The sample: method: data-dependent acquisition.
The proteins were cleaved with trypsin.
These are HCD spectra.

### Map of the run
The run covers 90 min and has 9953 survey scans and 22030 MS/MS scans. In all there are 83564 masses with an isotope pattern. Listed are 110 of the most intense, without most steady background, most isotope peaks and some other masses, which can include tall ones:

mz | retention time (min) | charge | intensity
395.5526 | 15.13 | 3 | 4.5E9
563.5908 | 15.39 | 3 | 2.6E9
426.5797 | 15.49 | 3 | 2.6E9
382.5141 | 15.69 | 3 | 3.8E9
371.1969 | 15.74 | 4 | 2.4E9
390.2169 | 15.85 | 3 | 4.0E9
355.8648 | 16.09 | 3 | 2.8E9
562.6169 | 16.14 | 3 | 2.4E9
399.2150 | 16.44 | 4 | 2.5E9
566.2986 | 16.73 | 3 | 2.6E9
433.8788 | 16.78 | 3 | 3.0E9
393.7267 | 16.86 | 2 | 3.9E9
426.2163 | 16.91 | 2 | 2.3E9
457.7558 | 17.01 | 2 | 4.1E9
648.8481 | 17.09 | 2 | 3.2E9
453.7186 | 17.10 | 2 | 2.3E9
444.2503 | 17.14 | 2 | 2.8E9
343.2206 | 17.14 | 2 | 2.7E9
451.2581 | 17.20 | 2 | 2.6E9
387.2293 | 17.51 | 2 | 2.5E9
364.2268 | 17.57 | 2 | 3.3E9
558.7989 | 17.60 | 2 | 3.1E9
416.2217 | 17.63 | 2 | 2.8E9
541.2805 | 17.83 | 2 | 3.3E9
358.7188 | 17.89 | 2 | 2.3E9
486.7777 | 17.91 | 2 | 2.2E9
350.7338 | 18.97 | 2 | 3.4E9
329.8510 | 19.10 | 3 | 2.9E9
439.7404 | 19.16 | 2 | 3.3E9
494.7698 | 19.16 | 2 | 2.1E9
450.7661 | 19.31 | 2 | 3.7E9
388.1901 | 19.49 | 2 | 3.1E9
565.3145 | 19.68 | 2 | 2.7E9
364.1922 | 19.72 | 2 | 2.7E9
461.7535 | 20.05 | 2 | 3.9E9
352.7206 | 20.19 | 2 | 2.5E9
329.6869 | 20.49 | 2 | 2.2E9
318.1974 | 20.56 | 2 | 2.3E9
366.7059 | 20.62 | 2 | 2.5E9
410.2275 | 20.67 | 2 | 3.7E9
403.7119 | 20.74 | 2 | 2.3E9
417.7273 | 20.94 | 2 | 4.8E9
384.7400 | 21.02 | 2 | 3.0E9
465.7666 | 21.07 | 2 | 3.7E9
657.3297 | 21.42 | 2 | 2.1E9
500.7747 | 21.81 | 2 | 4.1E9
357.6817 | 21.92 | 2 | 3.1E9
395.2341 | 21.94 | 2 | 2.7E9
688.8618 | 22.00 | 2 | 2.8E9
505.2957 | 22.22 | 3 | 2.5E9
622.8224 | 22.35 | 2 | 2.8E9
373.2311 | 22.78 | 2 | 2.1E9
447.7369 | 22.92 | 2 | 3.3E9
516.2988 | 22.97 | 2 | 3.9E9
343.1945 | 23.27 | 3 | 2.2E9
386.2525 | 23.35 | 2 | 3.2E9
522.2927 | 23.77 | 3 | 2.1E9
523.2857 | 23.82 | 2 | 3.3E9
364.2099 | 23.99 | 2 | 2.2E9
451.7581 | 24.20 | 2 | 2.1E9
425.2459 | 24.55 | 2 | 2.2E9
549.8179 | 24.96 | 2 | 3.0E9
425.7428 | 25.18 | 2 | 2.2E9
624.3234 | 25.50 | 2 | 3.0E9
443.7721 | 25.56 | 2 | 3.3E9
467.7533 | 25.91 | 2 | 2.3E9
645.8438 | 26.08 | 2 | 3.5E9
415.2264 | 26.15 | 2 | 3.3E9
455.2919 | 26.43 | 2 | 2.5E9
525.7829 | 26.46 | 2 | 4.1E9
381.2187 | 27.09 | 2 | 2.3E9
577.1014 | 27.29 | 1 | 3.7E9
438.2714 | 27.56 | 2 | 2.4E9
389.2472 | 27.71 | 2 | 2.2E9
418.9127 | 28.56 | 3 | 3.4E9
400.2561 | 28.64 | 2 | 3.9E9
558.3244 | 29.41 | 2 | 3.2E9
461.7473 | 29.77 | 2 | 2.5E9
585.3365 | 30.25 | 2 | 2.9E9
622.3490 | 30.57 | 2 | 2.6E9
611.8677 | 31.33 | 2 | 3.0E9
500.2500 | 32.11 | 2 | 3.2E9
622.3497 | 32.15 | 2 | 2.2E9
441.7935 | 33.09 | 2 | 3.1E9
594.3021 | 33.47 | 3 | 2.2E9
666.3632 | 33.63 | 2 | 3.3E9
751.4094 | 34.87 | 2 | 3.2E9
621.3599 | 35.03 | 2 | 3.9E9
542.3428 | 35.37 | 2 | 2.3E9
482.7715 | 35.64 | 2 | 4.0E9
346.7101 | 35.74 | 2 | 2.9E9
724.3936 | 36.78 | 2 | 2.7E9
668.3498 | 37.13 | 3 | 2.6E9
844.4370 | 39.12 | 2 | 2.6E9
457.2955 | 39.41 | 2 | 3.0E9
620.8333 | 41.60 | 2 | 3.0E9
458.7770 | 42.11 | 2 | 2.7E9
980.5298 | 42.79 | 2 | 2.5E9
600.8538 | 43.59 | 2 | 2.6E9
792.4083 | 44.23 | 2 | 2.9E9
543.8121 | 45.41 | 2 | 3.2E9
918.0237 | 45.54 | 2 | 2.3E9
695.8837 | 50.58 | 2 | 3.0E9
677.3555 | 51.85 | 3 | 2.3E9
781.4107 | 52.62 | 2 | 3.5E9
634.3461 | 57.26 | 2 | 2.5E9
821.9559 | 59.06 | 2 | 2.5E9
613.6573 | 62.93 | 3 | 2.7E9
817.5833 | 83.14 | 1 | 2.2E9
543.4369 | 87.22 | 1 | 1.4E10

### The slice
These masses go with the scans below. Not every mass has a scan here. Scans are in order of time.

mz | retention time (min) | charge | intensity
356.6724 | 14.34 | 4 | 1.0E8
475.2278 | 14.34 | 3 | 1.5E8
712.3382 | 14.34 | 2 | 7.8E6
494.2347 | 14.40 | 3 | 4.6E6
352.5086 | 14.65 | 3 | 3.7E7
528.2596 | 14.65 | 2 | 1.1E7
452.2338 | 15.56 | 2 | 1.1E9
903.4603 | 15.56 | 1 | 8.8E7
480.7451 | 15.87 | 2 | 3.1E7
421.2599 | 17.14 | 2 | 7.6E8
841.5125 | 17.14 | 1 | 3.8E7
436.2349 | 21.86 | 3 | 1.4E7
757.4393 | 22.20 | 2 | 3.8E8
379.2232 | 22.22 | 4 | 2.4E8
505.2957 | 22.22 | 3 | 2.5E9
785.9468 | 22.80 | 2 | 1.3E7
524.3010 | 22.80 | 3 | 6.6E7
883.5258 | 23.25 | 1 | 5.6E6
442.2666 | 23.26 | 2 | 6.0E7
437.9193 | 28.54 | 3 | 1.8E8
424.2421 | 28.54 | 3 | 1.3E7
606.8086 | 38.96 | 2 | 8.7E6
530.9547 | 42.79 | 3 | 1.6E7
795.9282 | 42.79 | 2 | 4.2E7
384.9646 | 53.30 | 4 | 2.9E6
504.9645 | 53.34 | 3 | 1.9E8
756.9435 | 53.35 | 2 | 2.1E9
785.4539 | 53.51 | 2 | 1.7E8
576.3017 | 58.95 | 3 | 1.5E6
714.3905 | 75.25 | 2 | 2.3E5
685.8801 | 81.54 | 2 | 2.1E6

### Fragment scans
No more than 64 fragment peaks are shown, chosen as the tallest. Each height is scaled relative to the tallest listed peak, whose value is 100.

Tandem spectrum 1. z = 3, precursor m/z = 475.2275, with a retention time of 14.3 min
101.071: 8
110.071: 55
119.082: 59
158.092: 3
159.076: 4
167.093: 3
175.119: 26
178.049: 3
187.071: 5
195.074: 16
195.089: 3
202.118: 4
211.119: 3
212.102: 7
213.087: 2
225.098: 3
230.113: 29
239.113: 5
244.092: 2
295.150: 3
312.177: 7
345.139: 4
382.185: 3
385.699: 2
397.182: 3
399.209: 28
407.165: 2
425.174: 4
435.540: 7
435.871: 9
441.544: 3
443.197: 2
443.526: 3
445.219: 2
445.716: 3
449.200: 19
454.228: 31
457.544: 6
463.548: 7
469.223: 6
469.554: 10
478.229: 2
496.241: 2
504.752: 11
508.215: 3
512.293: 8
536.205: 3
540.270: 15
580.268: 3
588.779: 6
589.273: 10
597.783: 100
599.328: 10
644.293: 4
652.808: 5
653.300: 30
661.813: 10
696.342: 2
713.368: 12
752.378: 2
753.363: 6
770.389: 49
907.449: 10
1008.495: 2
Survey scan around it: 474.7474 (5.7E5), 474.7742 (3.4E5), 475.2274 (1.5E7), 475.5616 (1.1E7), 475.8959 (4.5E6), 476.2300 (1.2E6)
Identified fragments:
m/z 175.12: y1+
m/z 312.18: y2+
m/z 399.21: y3+
m/z 512.29: y4+
m/z 599.33: y5+
m/z 713.37: y6+
m/z 770.39: y7+
m/z 385.70: y7++
m/z 907.45: y8+
m/z 454.23: y8++
m/z 1008.50: y9+
m/z 504.75: y9++
m/z 540.27: y10++
m/z 597.78: y11++
m/z 661.81: y12++
m/z 441.54: y12+++
m/z 230.11: b2+
m/z 345.14: b3+
m/z 158.09: y1-NH3+
m/z 295.15: y2-NH3+
m/z 382.19: y3-NH3+
m/z 696.34: y6-NH3+
m/z 752.38: y7-H2O+
m/z 753.36: y7-NH3+
m/z 445.22: y8-H2O++
m/z 445.72: y8-NH3++
m/z 496.24: y9-NH3++
m/z 588.78: y11-H2O++
m/z 589.27: y11-NH3++
m/z 652.81: y12-H2O++
m/z 653.30: y12-NH3++
m/z 212.10: b2-H2O+
m/z 213.09: b2-NH3+
m/z 202.12: a2+
m/z 469.22: parent-H2O+++
m/z 469.55: parent-NH3+++
m/z 159.08: internal-DA-CO
m/z 167.09: internal-HG-CO
m/z 187.07: internal-DA
m/z 195.09: internal-HG
m/z 211.12: internal-TH-CO
m/z 225.10: internal-SH
m/z 239.11: internal-TH
m/z 244.09: internal-QD
m/z 425.17: internal-DATH
m/z 101.07: immonium Q
m/z 110.07: immonium H
Hits:
1) TQDATHGNSLSHR - secure

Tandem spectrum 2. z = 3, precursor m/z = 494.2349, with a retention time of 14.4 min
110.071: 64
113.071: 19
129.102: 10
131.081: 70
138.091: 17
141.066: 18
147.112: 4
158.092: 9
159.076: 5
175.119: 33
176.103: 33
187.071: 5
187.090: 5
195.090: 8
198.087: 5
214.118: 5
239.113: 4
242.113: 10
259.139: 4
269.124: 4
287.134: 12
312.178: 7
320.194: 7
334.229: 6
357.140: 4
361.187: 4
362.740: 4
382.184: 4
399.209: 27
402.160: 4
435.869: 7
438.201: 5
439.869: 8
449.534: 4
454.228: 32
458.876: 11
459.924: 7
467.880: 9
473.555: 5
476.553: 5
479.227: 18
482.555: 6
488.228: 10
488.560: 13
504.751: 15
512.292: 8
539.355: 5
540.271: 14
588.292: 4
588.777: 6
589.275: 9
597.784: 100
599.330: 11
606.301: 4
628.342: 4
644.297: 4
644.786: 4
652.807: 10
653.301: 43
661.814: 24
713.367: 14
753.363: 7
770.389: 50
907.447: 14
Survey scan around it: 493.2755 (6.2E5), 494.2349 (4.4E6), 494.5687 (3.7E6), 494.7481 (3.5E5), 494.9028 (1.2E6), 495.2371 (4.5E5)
Compared with scan 1, this peptide measures about 57.02 Da heavier. Recurring here: that scan's y6+, y7+, y8+, y8++, y9++, y10++, y11++ and y12++. Moved by the same mass: scan 1's b2+ to 287.13, b3+ to 402.16.
Identified fragments:
m/z 175.12: y1+
m/z 312.18: y2+
m/z 399.21: y3+
m/z 512.29: y4+
m/z 599.33: y5+
m/z 713.37: y6+
m/z 770.39: y7+
m/z 907.45: y8+
m/z 454.23: y8++
m/z 504.75: y9++
m/z 540.27: y10++
m/z 597.78: y11++
m/z 661.81: y12++
m/z 159.08: b1+
m/z 287.13: b2+
m/z 402.16: b3+
m/z 158.09: y1-NH3+
m/z 382.18: y3-NH3+
m/z 753.36: y7-NH3+
m/z 588.78: y11-H2O++
m/z 589.28: y11-NH3++
m/z 652.81: y12-H2O++
m/z 653.30: y12-NH3++
m/z 269.12: b2-H2O+
m/z 644.79: b12-H2O++
m/z 131.08: a1+
m/z 259.14: a2+
m/z 488.23: parent-H2O+++
m/z 488.56: parent-NH3+++
m/z 187.07: internal-DA
m/z 239.11: internal-TH
m/z 110.07: immonium H
Hits:
1) (cam)-TQDATHGNSLSHR - probable

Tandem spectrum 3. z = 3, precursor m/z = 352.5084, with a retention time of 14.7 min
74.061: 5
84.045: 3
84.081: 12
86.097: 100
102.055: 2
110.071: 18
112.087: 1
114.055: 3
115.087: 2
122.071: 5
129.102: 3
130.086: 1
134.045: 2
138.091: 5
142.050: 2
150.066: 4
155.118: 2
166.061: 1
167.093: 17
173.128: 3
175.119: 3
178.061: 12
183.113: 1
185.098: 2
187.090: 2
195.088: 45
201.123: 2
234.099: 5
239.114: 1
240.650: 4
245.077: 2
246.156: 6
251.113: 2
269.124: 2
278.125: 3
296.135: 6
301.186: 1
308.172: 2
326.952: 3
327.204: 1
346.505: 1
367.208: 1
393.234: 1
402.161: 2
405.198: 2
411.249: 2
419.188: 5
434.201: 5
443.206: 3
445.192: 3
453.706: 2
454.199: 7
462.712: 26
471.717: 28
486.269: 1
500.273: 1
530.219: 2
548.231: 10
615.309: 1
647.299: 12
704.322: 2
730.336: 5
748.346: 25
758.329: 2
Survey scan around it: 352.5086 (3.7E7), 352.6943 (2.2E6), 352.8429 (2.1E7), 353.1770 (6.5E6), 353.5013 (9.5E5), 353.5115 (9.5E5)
Identified fragments:
m/z 134.05: y1+
m/z 419.19: y3+
m/z 548.23: y4+
m/z 647.30: y5+
m/z 748.35: y6+
m/z 443.21: y7++
m/z 471.72: y8++
m/z 308.17: b3+
m/z 245.08: y2-H2O+
m/z 402.16: y3-NH3+
m/z 530.22: y4-H2O+
m/z 730.34: y6-H2O+
m/z 434.20: y7-H2O++
m/z 462.71: y8-H2O++
m/z 346.51: parent-H2O+++
m/z 167.09: internal-GH-CO
m/z 173.13: internal-TV-CO
m/z 183.11: internal-TV-H2O
m/z 195.09: internal-GH
m/z 201.12: internal-TV
m/z 239.11: internal-HT
m/z 278.13: internal-GHT-H2O
m/z 296.14: internal-GHT
m/z 486.27: internal-TVER
m/z 74.06: immonium T
m/z 84.05: immonium E-H2O
m/z 86.10: immonium L/I
m/z 102.06: immonium E
m/z 110.07: immonium H
m/z 112.09: immonium R-NH3
Hits:
1) IGHTVERED - secure

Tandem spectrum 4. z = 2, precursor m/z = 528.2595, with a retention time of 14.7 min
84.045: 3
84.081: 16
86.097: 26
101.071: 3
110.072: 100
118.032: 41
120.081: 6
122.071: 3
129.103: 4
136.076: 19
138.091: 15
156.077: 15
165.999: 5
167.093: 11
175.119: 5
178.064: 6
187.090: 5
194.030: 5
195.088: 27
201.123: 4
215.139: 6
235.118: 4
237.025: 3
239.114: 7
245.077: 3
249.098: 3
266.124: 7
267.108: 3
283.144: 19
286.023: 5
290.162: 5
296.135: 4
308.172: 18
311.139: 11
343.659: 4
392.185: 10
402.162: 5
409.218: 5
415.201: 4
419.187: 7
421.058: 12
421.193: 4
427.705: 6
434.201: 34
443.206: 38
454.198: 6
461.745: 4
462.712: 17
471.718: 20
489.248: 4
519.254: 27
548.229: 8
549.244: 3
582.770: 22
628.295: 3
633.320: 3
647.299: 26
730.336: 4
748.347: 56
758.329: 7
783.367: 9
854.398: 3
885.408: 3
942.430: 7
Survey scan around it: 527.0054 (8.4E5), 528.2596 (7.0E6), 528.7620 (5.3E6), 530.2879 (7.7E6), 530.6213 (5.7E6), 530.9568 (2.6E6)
Same neutral mass as scan 3, at another charge and at about the same time. Shared peaks include scan 3's b3+, y3+, y4+, y5+, y6+, y7++ and y8++.
Identified fragments:
m/z 419.19: y3+
m/z 548.23: y4+
m/z 647.30: y5+
m/z 748.35: y6+
m/z 885.41: y7+
m/z 443.21: y7++
m/z 942.43: y8+
m/z 471.72: y8++
m/z 308.17: b3+
m/z 409.22: b4+
m/z 461.75: b8++
m/z 245.08: y2-H2O+
m/z 402.16: y3-NH3+
m/z 730.34: y6-H2O+
m/z 434.20: y7-H2O++
m/z 462.71: y8-H2O++
m/z 290.16: b3-H2O+
m/z 519.25: parent-H2O++
m/z 167.09: internal-GH-CO
m/z 195.09: internal-GH
m/z 201.12: internal-TV
m/z 239.11: internal-HT
m/z 296.14: internal-GHT
m/z 84.05: immonium E-H2O
m/z 86.10: immonium L/I
m/z 110.07: immonium H
Hits:
1) IGHTVERED - secure

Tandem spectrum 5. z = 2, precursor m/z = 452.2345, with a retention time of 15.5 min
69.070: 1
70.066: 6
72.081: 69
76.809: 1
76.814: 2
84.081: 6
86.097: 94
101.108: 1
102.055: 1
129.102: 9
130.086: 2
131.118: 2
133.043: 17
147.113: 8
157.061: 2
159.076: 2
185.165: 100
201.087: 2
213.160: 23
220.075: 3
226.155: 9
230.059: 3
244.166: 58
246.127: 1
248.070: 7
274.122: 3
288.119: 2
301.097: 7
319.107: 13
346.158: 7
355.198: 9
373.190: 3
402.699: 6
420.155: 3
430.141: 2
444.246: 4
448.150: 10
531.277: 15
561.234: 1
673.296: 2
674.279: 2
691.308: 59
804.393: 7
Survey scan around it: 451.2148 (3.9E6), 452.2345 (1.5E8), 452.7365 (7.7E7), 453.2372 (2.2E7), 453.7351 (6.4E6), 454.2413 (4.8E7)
Identified fragments:
m/z 147.11: y1+
m/z 244.17: y2+
m/z 444.25: y4+
m/z 531.28: y5+
m/z 691.31: y6+
m/z 346.16: y6++
m/z 804.39: y7+
m/z 402.70: y7++
m/z 213.16: b2+
m/z 373.19: b3+
m/z 129.10: y1-H2O+
m/z 130.09: y1-NH3+
m/z 226.16: y2-H2O+
m/z 355.20: y3-H2O+
m/z 673.30: y6-H2O+
m/z 674.28: y6-NH3+
m/z 185.17: a2+
m/z 159.08: internal-SA
m/z 201.09: internal-AE
m/z 220.08: internal-C(cam)S-CO
m/z 230.06: internal-C(cam)S-H2O
m/z 246.13: internal-IC(cam)-CO
m/z 248.07: internal-C(cam)S
m/z 274.12: internal-IC(cam)
m/z 288.12: internal-SAE
m/z 301.10: internal-C(cam)SA-H2O
m/z 319.11: internal-C(cam)SA
m/z 448.15: internal-C(cam)SAE
m/z 70.07: immonium P
m/z 72.08: immonium V
m/z 84.08: immonium K-NH3
m/z 86.10: immonium L/I
m/z 101.11: immonium K
m/z 102.06: immonium E
m/z 133.04: immonium C(cam)
Hits:
1) VIC(cam)SAEPK - secure

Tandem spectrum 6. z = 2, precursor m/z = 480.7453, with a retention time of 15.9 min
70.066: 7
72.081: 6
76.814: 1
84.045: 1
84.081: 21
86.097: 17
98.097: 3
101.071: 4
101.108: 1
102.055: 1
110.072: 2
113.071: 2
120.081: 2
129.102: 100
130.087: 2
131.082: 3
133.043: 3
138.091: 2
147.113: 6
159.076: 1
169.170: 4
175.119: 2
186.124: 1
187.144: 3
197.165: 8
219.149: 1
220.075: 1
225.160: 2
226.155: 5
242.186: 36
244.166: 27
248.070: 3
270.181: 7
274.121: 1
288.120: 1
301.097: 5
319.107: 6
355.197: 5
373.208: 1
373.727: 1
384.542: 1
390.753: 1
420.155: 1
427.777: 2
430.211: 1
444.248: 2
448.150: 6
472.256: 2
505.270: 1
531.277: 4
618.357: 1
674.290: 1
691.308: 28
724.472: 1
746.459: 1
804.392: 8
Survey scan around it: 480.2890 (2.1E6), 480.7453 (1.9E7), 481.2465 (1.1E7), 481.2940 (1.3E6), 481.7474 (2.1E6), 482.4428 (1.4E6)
Compared with scan 5, this peptide measures about 57.02 Da heavier. Shared peaks include scan 5's y1+, y2+, y4+, y5+, y6+ and y7+. Shifted by that mass: that scan's b2+ to 270.18, b3+ to 430.21.
Identified fragments:
m/z 147.11: y1+
m/z 244.17: y2+
m/z 373.21: y3+
m/z 444.25: y4+
m/z 531.28: y5+
m/z 691.31: y6+
m/z 804.39: y7+
m/z 270.18: b2+
m/z 430.21: b3+
m/z 130.09: y1-NH3+
m/z 226.16: y2-H2O+
m/z 355.20: y3-H2O+
m/z 129.10: a1+
m/z 242.19: a2+
m/z 131.08: internal-SA-CO
m/z 159.08: internal-SA
m/z 220.08: internal-C(cam)S-CO
m/z 248.07: internal-C(cam)S
m/z 274.12: internal-IC(cam)
m/z 288.12: internal-SAE
m/z 301.10: internal-C(cam)SA-H2O
m/z 319.11: internal-C(cam)SA
m/z 448.15: internal-C(cam)SAE
m/z 70.07: immonium P
m/z 72.08: immonium V
m/z 84.05: immonium E-H2O
m/z 84.08: immonium K-NH3
m/z 86.10: immonium L/I
m/z 101.11: immonium K
m/z 102.06: immonium E
m/z 133.04: immonium C(cam)
Hits:
1) (cam)-VIC(cam)SAEPK - probable

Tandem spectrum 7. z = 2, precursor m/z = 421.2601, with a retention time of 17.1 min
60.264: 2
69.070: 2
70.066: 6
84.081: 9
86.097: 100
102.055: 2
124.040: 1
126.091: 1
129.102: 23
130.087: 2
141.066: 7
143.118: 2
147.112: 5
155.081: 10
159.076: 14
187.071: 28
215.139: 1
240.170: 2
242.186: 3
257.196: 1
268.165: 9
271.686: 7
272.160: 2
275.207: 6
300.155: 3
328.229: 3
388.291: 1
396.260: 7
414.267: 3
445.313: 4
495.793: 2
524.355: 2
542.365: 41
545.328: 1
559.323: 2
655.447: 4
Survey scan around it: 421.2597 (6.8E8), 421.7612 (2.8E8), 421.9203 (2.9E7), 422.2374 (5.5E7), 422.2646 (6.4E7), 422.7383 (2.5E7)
Identified fragments:
m/z 147.11: y1+
m/z 275.21: y2+
m/z 388.29: y3+
m/z 445.31: y4+
m/z 542.37: y5+
m/z 271.69: y5++
m/z 655.45: y6+
m/z 328.23: y6++
m/z 187.07: b2+
m/z 300.16: b3+
m/z 129.10: y1-H2O+
m/z 130.09: y1-NH3+
m/z 257.20: y2-H2O+
m/z 159.08: a2+
m/z 272.16: a3+
m/z 155.08: internal-PG
m/z 242.19: internal-LK
m/z 268.17: internal-IPG
m/z 396.26: internal-PGLK
m/z 70.07: immonium P
m/z 84.08: immonium K-NH3
m/z 86.10: immonium L/I
m/z 102.06: immonium E
Hits:
1) GEIPGLKK - secure

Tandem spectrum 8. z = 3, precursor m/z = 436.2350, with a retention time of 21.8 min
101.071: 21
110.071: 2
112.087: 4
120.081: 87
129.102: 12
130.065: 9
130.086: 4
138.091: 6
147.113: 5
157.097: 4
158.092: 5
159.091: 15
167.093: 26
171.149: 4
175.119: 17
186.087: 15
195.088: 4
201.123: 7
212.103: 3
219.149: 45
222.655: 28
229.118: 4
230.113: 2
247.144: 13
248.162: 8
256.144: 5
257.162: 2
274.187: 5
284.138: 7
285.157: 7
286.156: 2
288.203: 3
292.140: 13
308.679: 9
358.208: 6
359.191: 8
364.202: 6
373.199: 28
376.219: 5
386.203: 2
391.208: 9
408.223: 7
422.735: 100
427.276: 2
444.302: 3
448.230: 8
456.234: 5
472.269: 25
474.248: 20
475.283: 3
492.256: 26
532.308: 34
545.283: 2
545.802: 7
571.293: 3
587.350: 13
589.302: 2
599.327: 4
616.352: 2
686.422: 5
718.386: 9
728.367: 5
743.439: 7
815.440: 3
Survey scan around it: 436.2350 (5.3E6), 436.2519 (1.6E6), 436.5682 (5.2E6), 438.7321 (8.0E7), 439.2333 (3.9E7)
Identified fragments:
m/z 147.11: y1+
m/z 248.16: y2+
m/z 376.22: y3+
m/z 475.28: y4+
m/z 532.31: y5+
m/z 718.39: y6+
m/z 815.44: y7+
m/z 408.22: y7++
m/z 292.14: b2+
m/z 391.21: b3+
m/z 492.26: b4+
m/z 129.10: y1-H2O+
m/z 130.09: y1-NH3+
m/z 358.21: y3-H2O+
m/z 359.19: y3-NH3+
m/z 373.20: b3-H2O+
m/z 474.25: b4-H2O+
m/z 571.29: b5-H2O+
m/z 286.16: b5-H2O++
m/z 167.09: a1+
m/z 285.16: internal-GVQ
m/z 386.20: internal-GVQT
m/z 101.07: immonium Q
m/z 110.07: immonium H
m/z 159.09: immonium W
Hits:
1) H(cam)PVTPWGVQTK - uncertain
2) (cam)-HPVTPWGVQTK - outside chance
Positional isomers that this scan does not fully resolve.

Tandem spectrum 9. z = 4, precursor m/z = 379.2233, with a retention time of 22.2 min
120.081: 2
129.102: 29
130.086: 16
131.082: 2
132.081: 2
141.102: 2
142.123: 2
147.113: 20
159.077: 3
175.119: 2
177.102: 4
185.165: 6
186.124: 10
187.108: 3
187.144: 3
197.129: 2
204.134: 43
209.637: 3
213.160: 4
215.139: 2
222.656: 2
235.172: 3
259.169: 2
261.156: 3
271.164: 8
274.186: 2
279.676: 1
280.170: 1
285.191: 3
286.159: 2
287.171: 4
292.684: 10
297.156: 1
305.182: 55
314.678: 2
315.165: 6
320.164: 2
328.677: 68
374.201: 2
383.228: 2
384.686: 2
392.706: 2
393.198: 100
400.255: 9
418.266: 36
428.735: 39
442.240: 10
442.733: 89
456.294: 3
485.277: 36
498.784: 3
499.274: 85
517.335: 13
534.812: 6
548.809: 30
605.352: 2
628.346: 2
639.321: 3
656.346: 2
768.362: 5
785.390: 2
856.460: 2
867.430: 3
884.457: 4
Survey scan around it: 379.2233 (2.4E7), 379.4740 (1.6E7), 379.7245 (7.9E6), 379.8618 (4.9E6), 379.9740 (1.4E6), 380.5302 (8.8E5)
Identified fragments:
m/z 147.11: y1+
m/z 204.13: y2+
m/z 305.18: y3+
m/z 418.27: y4+
m/z 209.64: y4++
m/z 517.34: y5+
m/z 259.17: y5++
m/z 271.16: b4++
m/z 656.35: b5+
m/z 328.68: b5++
m/z 785.39: b6+
m/z 393.20: b6++
m/z 884.46: b7+
m/z 442.73: b7++
m/z 499.27: b8++
m/z 548.81: b9++
m/z 605.35: b10++
m/z 129.10: y1-H2O+
m/z 130.09: y1-NH3+
m/z 186.12: y2-H2O+
m/z 187.11: y2-NH3+
m/z 287.17: y3-H2O+
m/z 400.26: y4-H2O+
m/z 639.32: b5-NH3+
m/z 320.16: b5-NH3++
m/z 768.36: b6-NH3+
m/z 384.69: b6-NH3++
m/z 867.43: b7-NH3+
m/z 856.46: a7+
m/z 131.08: internal-TG-CO
m/z 159.08: internal-TG
m/z 185.17: internal-VI-CO
m/z 187.14: internal-LT-CO
m/z 197.13: internal-LT-H2O
m/z 213.16: internal-VI
m/z 215.14: internal-LT
Hits:
1) IRRDDEVIVLTGK - secure

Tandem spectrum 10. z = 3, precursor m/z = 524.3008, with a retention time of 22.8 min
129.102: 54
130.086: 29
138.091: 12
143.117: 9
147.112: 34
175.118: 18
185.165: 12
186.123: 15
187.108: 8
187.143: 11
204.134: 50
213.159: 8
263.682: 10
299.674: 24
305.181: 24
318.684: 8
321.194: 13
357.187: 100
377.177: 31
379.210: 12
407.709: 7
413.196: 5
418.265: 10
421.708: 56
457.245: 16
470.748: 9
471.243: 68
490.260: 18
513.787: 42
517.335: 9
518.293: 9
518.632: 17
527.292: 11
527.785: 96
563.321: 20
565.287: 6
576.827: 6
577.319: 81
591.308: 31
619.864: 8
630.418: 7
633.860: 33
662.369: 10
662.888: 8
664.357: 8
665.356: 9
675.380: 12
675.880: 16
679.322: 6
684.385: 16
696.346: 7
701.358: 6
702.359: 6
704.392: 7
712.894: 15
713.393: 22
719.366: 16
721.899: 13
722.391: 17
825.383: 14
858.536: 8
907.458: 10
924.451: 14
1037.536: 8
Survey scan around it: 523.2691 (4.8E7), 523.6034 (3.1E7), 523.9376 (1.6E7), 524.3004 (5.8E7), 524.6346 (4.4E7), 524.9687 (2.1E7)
Identified fragments:
m/z 147.11: y1+
m/z 204.13: y2+
m/z 305.18: y3+
m/z 418.27: y4+
m/z 517.34: y5+
m/z 630.42: y6+
m/z 858.54: y8+
m/z 299.67: b4++
m/z 357.19: b5++
m/z 421.71: b6++
m/z 471.24: b7++
m/z 527.79: b8++
m/z 577.32: b9++
m/z 633.86: b10++
m/z 684.39: b11++
m/z 712.89: b12++
m/z 129.10: y1-H2O+
m/z 130.09: y1-NH3+
m/z 186.12: y2-H2O+
m/z 187.11: y2-NH3+
m/z 696.35: b5-NH3+
m/z 825.38: b6-NH3+
m/z 413.20: b6-NH3++
m/z 924.45: b7-NH3+
m/z 1037.54: b8-NH3+
m/z 675.38: b11-H2O++
m/z 143.12: a1+
m/z 518.29: parent-H2O+++
m/z 185.17: internal-VI-CO
m/z 213.16: internal-VI
m/z 518.63: parent-H2O+++ iso1
m/z 675.88: b11-H2O++ iso1
m/z 713.39: b12++ iso1
Hits:
1) (cam)-IRRDDEVIVLTGK - outside chance
2) IRRD(cam)DEVIVLTGK - outside chance
Positional isomers that this scan does not fully resolve.

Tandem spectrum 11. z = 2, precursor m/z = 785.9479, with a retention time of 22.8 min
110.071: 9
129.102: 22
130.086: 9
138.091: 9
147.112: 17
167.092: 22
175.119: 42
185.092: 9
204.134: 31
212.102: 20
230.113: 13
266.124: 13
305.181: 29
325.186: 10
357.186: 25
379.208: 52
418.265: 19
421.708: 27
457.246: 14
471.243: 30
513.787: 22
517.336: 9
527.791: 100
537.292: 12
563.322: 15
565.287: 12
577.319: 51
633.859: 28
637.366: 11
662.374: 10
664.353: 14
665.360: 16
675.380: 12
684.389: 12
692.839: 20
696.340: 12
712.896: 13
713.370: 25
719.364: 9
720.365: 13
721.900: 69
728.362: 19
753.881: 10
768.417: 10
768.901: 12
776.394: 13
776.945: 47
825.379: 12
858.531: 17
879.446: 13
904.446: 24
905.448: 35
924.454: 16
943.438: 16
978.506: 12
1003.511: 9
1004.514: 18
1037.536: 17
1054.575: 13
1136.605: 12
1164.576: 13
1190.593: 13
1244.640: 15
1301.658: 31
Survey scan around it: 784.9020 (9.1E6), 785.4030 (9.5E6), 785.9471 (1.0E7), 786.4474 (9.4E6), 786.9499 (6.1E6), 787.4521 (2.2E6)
Identified fragments:
m/z 147.11: y1+
m/z 204.13: y2+
m/z 305.18: y3+
m/z 418.27: y4+
m/z 517.34: y5+
m/z 858.53: y8+
m/z 713.37: b5+
m/z 421.71: b6++
m/z 471.24: b7++
m/z 1054.58: b8+
m/z 527.79: b8++
m/z 577.32: b9++
m/z 633.86: b10++
m/z 684.39: b11++
m/z 712.90: b12++
m/z 129.10: y1-H2O+
m/z 130.09: y1-NH3+
m/z 696.34: b5-NH3+
m/z 825.38: b6-NH3+
m/z 924.45: b7-NH3+
m/z 1037.54: b8-NH3+
m/z 1136.61: b9-NH3+
m/z 675.38: b11-H2O++
m/z 776.95: parent-H2O++
Hits:
1) IRRD(cam)DEVIVLTGK - outside chance
2) IRRDD(cam)EVIVLTGK - outside chance
3) (cam)-IRRDDEVIVLTGK - outside chance
Positional isomers that this scan does not fully resolve.

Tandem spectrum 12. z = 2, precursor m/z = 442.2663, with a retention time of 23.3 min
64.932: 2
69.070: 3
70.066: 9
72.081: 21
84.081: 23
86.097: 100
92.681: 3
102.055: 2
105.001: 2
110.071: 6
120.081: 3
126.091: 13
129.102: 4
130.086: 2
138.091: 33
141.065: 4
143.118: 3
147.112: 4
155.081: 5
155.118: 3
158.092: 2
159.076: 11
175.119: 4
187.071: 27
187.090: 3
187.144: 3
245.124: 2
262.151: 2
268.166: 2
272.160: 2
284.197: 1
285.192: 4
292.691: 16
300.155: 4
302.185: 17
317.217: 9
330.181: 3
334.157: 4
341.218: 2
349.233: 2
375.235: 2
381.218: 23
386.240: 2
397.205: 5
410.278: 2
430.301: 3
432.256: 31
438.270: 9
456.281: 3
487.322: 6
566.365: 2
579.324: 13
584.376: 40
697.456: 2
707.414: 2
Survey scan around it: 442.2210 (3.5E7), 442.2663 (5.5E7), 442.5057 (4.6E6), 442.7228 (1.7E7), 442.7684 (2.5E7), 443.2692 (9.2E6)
Relative to scan 7, this peptide measures about 42.01 Da heavier. The peaks in common include that scan's b2+, b3+ and y1+. Moved by the same mass, divided by the ion's charge: scan 7's y2+ to 317.22, y3+ to 430.30, y4+ to 487.32, y5+ to 584.38, y5++ to 292.69.
Identified fragments:
m/z 147.11: y1+
m/z 317.22: y2+
m/z 430.30: y3+
m/z 487.32: y4+
m/z 584.38: y5+
m/z 292.69: y5++
m/z 697.46: y6+
m/z 349.23: y6++
m/z 187.07: b2+
m/z 300.16: b3+
m/z 397.21: b4+
m/z 129.10: y1-H2O+
m/z 130.09: y1-NH3+
m/z 159.08: a2+
m/z 272.16: a3+
m/z 155.08: internal-PG
m/z 268.17: internal-IPG
m/z 284.20: internal-LK(ac)
m/z 341.22: internal-GLK(ac)
m/z 438.27: internal-PGLK(ac)
m/z 70.07: immonium P
m/z 84.08: immonium K-NH3
m/z 86.10: immonium L/I
m/z 102.06: immonium E
m/z 126.09: immonium K(ac)-NH3
m/z 143.12: immonium K(ac)
Hits:
1) GEIPGLK(ac)K - probable

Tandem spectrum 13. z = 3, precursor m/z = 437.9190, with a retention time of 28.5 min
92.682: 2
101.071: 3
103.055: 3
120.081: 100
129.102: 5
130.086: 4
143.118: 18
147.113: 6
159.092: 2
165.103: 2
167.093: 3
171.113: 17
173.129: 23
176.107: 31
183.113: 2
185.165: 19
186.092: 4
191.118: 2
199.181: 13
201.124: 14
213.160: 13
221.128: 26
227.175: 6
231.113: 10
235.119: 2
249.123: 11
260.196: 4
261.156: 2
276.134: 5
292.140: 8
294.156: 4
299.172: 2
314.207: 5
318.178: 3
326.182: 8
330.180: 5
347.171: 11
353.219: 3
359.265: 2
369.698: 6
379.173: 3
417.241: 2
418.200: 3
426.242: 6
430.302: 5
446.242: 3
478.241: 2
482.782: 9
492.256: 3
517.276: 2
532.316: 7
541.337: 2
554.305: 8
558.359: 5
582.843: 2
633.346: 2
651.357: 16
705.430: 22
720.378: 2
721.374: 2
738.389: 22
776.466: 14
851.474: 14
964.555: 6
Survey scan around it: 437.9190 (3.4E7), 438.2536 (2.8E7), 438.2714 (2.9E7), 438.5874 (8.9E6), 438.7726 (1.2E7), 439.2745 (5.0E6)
Identified fragments:
m/z 147.11: y1+
m/z 261.16: y2+
m/z 554.31: y4+
m/z 651.36: y5+
m/z 326.18: y5++
m/z 738.39: y6+
m/z 369.70: y6++
m/z 851.47: y7+
m/z 426.24: y7++
m/z 964.56: y8+
m/z 482.78: y8++
m/z 532.32: y9++
m/z 582.84: y10++
m/z 249.12: b2+
m/z 129.10: y1-H2O+
m/z 130.09: y1-NH3+
m/z 720.38: y6-H2O+
m/z 231.11: b2-H2O+
m/z 330.18: b3-H2O+
m/z 221.13: a2+
m/z 173.13: internal-TV-CO
m/z 183.11: internal-TV-H2O
m/z 185.17: internal-VL-CO
m/z 199.18: internal-LI-CO
m/z 201.12: internal-TV
m/z 213.16: internal-VL
m/z 227.18: internal-LI
m/z 292.14: internal-PH(cam)
m/z 294.16: internal-H(cam)V
m/z 314.21: internal-TVL
m/z 379.17: internal-SPH(cam)
m/z 478.24: internal-SPH(cam)V
m/z 492.26: internal-ISPH(cam)
m/z 120.08: immonium F
Hits:
1) FTVLISPH(cam)VNK - uncertain

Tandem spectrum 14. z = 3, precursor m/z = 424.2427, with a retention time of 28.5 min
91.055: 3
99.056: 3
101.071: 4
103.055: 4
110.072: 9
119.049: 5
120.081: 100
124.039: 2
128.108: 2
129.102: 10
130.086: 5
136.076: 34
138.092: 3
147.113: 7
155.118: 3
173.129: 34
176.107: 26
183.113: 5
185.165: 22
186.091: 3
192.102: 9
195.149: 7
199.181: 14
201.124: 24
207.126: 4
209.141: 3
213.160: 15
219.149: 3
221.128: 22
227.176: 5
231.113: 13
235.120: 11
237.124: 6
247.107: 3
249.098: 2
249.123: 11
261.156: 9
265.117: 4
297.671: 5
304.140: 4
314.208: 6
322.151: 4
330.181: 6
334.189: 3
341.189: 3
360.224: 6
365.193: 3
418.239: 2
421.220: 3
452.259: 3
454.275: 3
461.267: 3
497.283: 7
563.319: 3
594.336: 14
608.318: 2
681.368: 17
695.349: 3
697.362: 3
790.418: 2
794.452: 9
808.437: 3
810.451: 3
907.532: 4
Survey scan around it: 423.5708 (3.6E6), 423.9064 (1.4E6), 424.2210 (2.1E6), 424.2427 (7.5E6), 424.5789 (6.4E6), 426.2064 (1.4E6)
Identified fragments: -
Hits: no reliable match

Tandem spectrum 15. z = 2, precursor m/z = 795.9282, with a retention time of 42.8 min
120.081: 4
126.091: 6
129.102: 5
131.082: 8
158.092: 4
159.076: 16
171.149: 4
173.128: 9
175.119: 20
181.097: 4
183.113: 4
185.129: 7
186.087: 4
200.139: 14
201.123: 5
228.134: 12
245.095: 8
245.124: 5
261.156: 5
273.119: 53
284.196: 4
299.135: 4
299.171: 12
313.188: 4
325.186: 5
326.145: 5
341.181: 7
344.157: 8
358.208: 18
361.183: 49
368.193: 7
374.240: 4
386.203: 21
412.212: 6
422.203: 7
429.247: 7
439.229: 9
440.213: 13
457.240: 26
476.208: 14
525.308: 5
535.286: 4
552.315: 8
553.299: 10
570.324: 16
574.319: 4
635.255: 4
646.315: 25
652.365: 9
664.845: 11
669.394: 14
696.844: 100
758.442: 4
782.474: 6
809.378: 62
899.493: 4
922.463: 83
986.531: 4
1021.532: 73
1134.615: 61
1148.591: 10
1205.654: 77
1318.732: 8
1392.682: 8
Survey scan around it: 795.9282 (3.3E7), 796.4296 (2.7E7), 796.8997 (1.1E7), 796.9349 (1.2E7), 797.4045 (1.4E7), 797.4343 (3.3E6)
Identified fragments:
m/z 175.12: y1+
m/z 361.18: y3+
m/z 476.21: y4+
m/z 646.32: y5+
m/z 809.38: y6+
m/z 922.46: y7+
m/z 1021.53: y8+
m/z 1134.62: y9+
m/z 1205.65: y10+
m/z 1318.73: y11+
m/z 159.08: b2+
m/z 273.12: b3+
m/z 386.20: b4+
m/z 457.24: b5+
m/z 570.32: b6+
m/z 669.39: b7+
m/z 782.47: b8+
m/z 158.09: y1-NH3+
m/z 344.16: y3-NH3+
m/z 368.19: b4-H2O+
m/z 439.23: b5-H2O+
m/z 440.21: b5-NH3+
m/z 552.32: b6-H2O+
m/z 553.30: b6-NH3+
m/z 652.37: b7-NH3+
m/z 131.08: a2+
m/z 245.12: a3+
m/z 358.21: a4+
m/z 429.25: a5+
m/z 185.13: internal-IA
m/z 186.09: internal-AN
m/z 200.14: internal-NI-CO
m/z 228.13: internal-NI
m/z 284.20: internal-ALV
m/z 299.17: internal-ANI
m/z 126.09: immonium K(ac)-NH3
Hits:
1) SANIALVLYK(ac)DGER - probable

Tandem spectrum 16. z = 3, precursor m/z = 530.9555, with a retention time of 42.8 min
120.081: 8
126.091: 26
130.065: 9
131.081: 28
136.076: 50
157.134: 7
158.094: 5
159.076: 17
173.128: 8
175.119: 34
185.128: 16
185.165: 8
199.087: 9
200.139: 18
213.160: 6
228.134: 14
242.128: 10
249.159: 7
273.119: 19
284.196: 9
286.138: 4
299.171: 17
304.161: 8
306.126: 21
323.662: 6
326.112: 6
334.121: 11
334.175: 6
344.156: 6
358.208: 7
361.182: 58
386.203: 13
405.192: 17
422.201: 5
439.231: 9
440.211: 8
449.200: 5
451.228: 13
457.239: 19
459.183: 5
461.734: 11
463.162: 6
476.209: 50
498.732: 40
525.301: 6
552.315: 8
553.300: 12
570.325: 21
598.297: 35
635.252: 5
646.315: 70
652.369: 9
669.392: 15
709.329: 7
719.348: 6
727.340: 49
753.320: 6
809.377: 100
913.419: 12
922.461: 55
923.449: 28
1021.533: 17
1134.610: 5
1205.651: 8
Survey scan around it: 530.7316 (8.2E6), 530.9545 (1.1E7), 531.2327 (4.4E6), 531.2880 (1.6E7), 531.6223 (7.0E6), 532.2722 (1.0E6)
The same neutral mass as scan 15, in a different charge state and at about the same time. The peaks in common include that scan's y3+, y4+, y5+, y6+, y7+, y8+, y9+ and y10+.
Identified fragments:
m/z 175.12: y1+
m/z 304.16: y2+
m/z 361.18: y3+
m/z 476.21: y4+
m/z 646.32: y5+
m/z 323.66: y5++
m/z 809.38: y6+
m/z 405.19: y6++
m/z 922.46: y7+
m/z 461.73: y7++
m/z 1021.53: y8+
m/z 1134.61: y9+
m/z 1205.65: y10+
m/z 159.08: b2+
m/z 273.12: b3+
m/z 386.20: b4+
m/z 457.24: b5+
m/z 570.33: b6+
m/z 669.39: b7+
m/z 158.09: y1-NH3+
m/z 344.16: y3-NH3+
m/z 459.18: y4-NH3+
m/z 439.23: b5-H2O+
m/z 440.21: b5-NH3+
m/z 552.32: b6-H2O+
m/z 553.30: b6-NH3+
m/z 652.37: b7-NH3+
m/z 131.08: a2+
m/z 358.21: a4+
m/z 157.13: internal-IA-CO
m/z 185.13: internal-IA
m/z 185.17: internal-LV-CO
m/z 200.14: internal-NI-CO
m/z 213.16: internal-LV
m/z 228.13: internal-NI
m/z 284.20: internal-ALV
m/z 286.14: internal-K(ac)D
m/z 299.17: internal-ANI
m/z 334.18: internal-YK(ac)
m/z 449.20: internal-YK(ac)D
m/z 126.09: immonium K(ac)-NH3
m/z 136.08: immonium Y
Hits:
1) SANIALVLYK(ac)DGER - probable

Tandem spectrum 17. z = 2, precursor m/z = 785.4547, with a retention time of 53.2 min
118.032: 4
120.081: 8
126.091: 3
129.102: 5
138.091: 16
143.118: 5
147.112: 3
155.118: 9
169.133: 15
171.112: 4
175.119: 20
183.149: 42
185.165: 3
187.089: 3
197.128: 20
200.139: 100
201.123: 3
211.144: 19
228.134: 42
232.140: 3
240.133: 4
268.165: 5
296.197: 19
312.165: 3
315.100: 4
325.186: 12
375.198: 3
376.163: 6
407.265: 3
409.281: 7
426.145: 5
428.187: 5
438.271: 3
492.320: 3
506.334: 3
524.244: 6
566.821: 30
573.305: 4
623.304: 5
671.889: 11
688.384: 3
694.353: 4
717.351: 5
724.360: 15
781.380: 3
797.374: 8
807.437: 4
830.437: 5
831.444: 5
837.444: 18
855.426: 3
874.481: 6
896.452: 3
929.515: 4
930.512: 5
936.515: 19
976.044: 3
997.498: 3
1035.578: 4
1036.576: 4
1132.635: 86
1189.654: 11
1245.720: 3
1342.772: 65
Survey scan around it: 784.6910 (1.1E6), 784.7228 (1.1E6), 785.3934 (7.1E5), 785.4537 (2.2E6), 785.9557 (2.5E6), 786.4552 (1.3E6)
Identified fragments:
m/z 175.12: y1+
m/z 524.24: y4+
m/z 724.36: y6+
m/z 837.44: y7+
m/z 936.52: y8+
m/z 1035.58: y9+
m/z 1132.64: y10+
m/z 566.82: y10++
m/z 1245.72: y11+
m/z 1342.77: y12+
m/z 671.89: y12++
m/z 228.13: b2+
m/z 325.19: b3+
m/z 438.27: b4+
m/z 200.14: a2+
m/z 169.13: internal-PV-CO
m/z 183.15: internal-LP-CO
m/z 197.13: internal-PV
m/z 201.12: internal-TV
m/z 211.14: internal-LP
m/z 296.20: internal-PVV
m/z 407.27: internal-PIPV
m/z 409.28: internal-IPVV
m/z 506.33: internal-PIPVV
m/z 1036.58: y9+ iso1
Hits:
1) (cam)-GLPIPVVITVYADR - favoured

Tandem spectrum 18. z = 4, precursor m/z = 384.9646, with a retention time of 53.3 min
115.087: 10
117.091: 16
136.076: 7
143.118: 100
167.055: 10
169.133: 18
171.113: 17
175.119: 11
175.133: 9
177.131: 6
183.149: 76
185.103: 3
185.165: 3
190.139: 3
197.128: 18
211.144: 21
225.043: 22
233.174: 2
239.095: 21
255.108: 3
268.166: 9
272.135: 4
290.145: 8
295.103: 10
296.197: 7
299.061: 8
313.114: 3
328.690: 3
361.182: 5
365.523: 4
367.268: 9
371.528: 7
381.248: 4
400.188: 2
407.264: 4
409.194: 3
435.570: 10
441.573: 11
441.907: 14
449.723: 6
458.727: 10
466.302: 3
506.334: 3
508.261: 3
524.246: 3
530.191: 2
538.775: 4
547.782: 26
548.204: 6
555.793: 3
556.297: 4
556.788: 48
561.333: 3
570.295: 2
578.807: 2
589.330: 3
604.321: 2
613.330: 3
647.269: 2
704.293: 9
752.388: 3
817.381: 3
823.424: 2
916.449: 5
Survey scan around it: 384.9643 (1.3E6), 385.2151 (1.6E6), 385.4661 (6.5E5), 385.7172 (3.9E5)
Identified fragments: -
Hits: no peptide assigned

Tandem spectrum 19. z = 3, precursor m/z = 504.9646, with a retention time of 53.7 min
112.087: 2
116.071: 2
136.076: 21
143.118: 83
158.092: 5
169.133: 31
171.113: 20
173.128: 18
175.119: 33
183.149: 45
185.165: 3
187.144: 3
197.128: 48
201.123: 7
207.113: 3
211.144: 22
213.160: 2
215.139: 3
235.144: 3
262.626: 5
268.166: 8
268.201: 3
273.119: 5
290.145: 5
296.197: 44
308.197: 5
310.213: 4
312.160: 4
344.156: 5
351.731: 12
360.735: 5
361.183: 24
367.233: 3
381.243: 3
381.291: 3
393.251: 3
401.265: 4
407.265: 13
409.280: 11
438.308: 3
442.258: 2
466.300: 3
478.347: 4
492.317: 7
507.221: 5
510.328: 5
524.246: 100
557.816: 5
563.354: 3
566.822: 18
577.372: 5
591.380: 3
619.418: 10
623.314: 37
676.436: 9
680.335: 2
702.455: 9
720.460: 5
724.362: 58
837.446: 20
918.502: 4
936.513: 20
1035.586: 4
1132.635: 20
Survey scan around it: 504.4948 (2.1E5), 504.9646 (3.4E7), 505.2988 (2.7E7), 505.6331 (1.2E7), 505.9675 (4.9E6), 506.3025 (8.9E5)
Identified fragments:
m/z 175.12: y1+
m/z 290.15: y2+
m/z 361.18: y3+
m/z 524.25: y4+
m/z 262.63: y4++
m/z 623.31: y5+
m/z 312.16: y5++
m/z 724.36: y6+
m/z 837.45: y7+
m/z 936.51: y8+
m/z 1035.59: y9+
m/z 1132.64: y10+
m/z 566.82: y10++
m/z 171.11: b2+
m/z 268.17: b3+
m/z 577.37: b6+
m/z 676.44: b7+
m/z 158.09: y1-NH3+
m/z 273.12: y2-NH3+
m/z 344.16: y3-NH3+
m/z 507.22: y4-NH3+
m/z 918.50: y8-H2O+
m/z 557.82: y10-H2O++
m/z 143.12: a2+
m/z 169.13: internal-PV-CO
m/z 173.13: internal-TV-CO
m/z 183.15: internal-LP-CO
m/z 185.17: internal-VI-CO
m/z 187.14: internal-IT-CO
m/z 197.13: internal-PV
m/z 201.12: internal-TV
m/z 211.14: internal-LP
m/z 213.16: internal-VI
m/z 215.14: internal-IT
m/z 296.20: internal-PVV
m/z 308.20: internal-PIP
m/z 310.21: internal-IPV
m/z 407.27: internal-PIPV
m/z 409.28: internal-IPVV
m/z 510.33: internal-PVVIT
m/z 619.42: internal-PIPVVI
m/z 112.09: immonium R-NH3
m/z 136.08: immonium Y
Hits:
1) GLPIPVVITVYADR - secure

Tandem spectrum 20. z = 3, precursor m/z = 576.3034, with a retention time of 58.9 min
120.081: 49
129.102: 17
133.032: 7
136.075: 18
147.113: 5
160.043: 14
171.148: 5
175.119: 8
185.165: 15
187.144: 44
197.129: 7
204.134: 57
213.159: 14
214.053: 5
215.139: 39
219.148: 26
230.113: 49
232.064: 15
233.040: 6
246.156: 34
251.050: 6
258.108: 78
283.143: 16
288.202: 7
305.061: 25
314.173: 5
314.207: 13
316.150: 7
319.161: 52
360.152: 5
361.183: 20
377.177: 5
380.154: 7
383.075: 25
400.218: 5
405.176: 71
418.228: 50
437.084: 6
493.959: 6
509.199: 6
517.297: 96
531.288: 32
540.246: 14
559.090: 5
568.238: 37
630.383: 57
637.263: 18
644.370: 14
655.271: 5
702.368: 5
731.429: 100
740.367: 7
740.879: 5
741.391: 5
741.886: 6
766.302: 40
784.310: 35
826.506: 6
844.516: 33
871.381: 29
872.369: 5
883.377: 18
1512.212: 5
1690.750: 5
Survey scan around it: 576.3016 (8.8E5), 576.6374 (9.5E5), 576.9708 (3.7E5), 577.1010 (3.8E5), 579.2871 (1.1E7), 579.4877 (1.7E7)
Identified fragments:
m/z 147.11: y1+
m/z 204.13: y2+
m/z 319.16: y3+
m/z 418.23: y4+
m/z 517.30: y5+
m/z 630.38: y6+
m/z 731.43: y7+
m/z 844.52: y8+
m/z 258.11: b2+
m/z 405.18: b3+
m/z 568.24: b4+
m/z 655.27: b5+
m/z 784.31: b6+
m/z 883.38: b7+
m/z 129.10: y1-H2O+
m/z 400.22: y4-H2O+
m/z 826.51: y8-H2O+
m/z 637.26: b5-H2O+
m/z 766.30: b6-H2O+
m/z 230.11: a2+
m/z 377.18: a3+
m/z 540.25: a4+
m/z 185.17: internal-VL-CO
m/z 187.14: internal-LT-CO
m/z 197.13: internal-LT-H2O
m/z 213.16: internal-VL
m/z 215.14: internal-LT
m/z 314.17: internal-VVD
m/z 314.21: internal-VLT
m/z 316.15: internal-SEV
m/z 120.08: immonium F
m/z 136.08: immonium Y
Hits:
1) (cam)-AEFYSEVLTIVVDGK - favoured
2) AE(cam)FYSEVLTIVVDGK - outside chance
Positional isomers that this scan does not fully resolve.

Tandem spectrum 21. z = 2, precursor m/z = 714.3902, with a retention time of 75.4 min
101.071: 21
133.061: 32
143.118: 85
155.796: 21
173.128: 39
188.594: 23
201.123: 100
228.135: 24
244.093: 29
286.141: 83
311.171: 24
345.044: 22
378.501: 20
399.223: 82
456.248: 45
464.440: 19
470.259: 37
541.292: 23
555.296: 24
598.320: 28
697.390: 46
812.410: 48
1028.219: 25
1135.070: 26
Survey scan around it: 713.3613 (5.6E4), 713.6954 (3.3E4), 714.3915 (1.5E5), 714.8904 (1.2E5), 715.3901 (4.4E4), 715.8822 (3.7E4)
Identified fragments:
m/z 286.14: b2+
m/z 399.22: b3+
m/z 470.26: b4+
m/z 541.29: b5+
m/z 598.32: b6+
m/z 697.39: b7+
m/z 812.41: b8+
m/z 143.12: a1+
m/z 173.13: internal-IS-CO
m/z 201.12: internal-IS
m/z 228.14: internal-VQ
m/z 101.07: immonium Q
Hits:
1) (cam)-LDLAAGVDVQISLG - favoured

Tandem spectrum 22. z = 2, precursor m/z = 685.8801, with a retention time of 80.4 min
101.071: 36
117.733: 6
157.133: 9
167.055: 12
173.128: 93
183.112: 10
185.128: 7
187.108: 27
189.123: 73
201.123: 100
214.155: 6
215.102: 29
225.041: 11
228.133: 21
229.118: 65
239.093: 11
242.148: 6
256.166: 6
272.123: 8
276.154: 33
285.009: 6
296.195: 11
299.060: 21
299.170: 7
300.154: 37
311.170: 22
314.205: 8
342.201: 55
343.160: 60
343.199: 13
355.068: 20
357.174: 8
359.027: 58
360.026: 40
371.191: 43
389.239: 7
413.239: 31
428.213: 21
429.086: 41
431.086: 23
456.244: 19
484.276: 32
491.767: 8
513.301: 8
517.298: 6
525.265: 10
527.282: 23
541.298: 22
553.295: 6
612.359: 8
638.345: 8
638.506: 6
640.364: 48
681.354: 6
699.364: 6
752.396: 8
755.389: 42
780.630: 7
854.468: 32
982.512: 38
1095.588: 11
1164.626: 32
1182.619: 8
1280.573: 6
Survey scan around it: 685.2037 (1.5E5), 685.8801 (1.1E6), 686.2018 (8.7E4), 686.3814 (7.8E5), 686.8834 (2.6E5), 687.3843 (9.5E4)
Identified fragments:
m/z 189.12: y2+
m/z 276.15: y3+
m/z 389.24: y4+
m/z 517.30: y5+
m/z 229.12: b2+
m/z 342.20: b3+
m/z 413.24: b4+
m/z 484.28: b5+
m/z 541.30: b6+
m/z 640.36: b7+
m/z 755.39: b8+
m/z 854.47: b9+
m/z 982.51: b10+
m/z 1095.59: b11+
m/z 1182.62: b12+
m/z 1164.63: b12-H2O+
m/z 201.12: a2+
m/z 314.21: a3+
m/z 513.30: a6+
m/z 157.13: internal-LA-CO
m/z 185.13: internal-LA
m/z 187.11: internal-VD-CO
m/z 214.16: internal-QI-CO
m/z 215.10: internal-VD
m/z 228.13: internal-VQ
m/z 242.15: internal-QI
m/z 256.17: internal-LAA
m/z 272.12: internal-GVD
m/z 299.17: internal-AAGV
m/z 300.15: internal-DLA
m/z 343.16: internal-DVQ
m/z 371.19: internal-DLAA
m/z 456.24: internal-DVQI
m/z 101.07: immonium Q
Hits:
1) LDLAAGVDVQISLG - secure

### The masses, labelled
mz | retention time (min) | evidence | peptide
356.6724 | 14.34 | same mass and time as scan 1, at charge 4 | TQDATHGNSLSHR
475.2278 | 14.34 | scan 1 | TQDATHGNSLSHR
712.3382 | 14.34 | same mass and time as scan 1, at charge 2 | TQDATHGNSLSHR
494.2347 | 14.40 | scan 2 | (cam)-TQDATHGNSLSHR
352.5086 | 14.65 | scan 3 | IGHTVERED
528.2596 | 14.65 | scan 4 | IGHTVERED
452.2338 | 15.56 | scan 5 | VIC(cam)SAEPK
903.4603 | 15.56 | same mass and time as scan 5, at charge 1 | VIC(cam)SAEPK
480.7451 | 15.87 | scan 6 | (cam)-VIC(cam)SAEPK
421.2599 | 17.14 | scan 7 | GEIPGLKK
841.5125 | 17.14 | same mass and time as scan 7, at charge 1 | GEIPGLKK
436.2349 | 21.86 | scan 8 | H(cam)PVTPWGVQTK (site uncertain)
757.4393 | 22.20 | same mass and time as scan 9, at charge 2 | IRRDDEVIVLTGK
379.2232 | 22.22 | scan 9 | IRRDDEVIVLTGK
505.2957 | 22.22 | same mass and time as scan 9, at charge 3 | IRRDDEVIVLTGK
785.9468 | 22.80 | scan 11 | IRRD(cam)DEVIVLTGK (only a guess)
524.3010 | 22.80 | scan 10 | (cam)-IRRDDEVIVLTGK (only a guess)
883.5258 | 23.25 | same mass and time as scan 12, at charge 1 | GEIPGLK(ac)K
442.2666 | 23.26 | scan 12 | GEIPGLK(ac)K
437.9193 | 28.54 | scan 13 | FTVLISPH(cam)VNK (uncertain)
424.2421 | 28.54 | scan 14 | unlabelled
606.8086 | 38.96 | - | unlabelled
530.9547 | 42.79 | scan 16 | SANIALVLYK(ac)DGER
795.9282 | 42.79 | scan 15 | SANIALVLYK(ac)DGER
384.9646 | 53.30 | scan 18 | unlabelled
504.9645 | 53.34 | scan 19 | GLPIPVVITVYADR
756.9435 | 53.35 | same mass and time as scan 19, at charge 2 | GLPIPVVITVYADR
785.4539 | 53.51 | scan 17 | (cam)-GLPIPVVITVYADR (uncertain)
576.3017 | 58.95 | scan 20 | (cam)-AEFYSEVLTIVVDGK (uncertain)
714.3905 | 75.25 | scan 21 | (cam)-LDLAAGVDVQISLG (uncertain)
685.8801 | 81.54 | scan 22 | LDLAAGVDVQISLG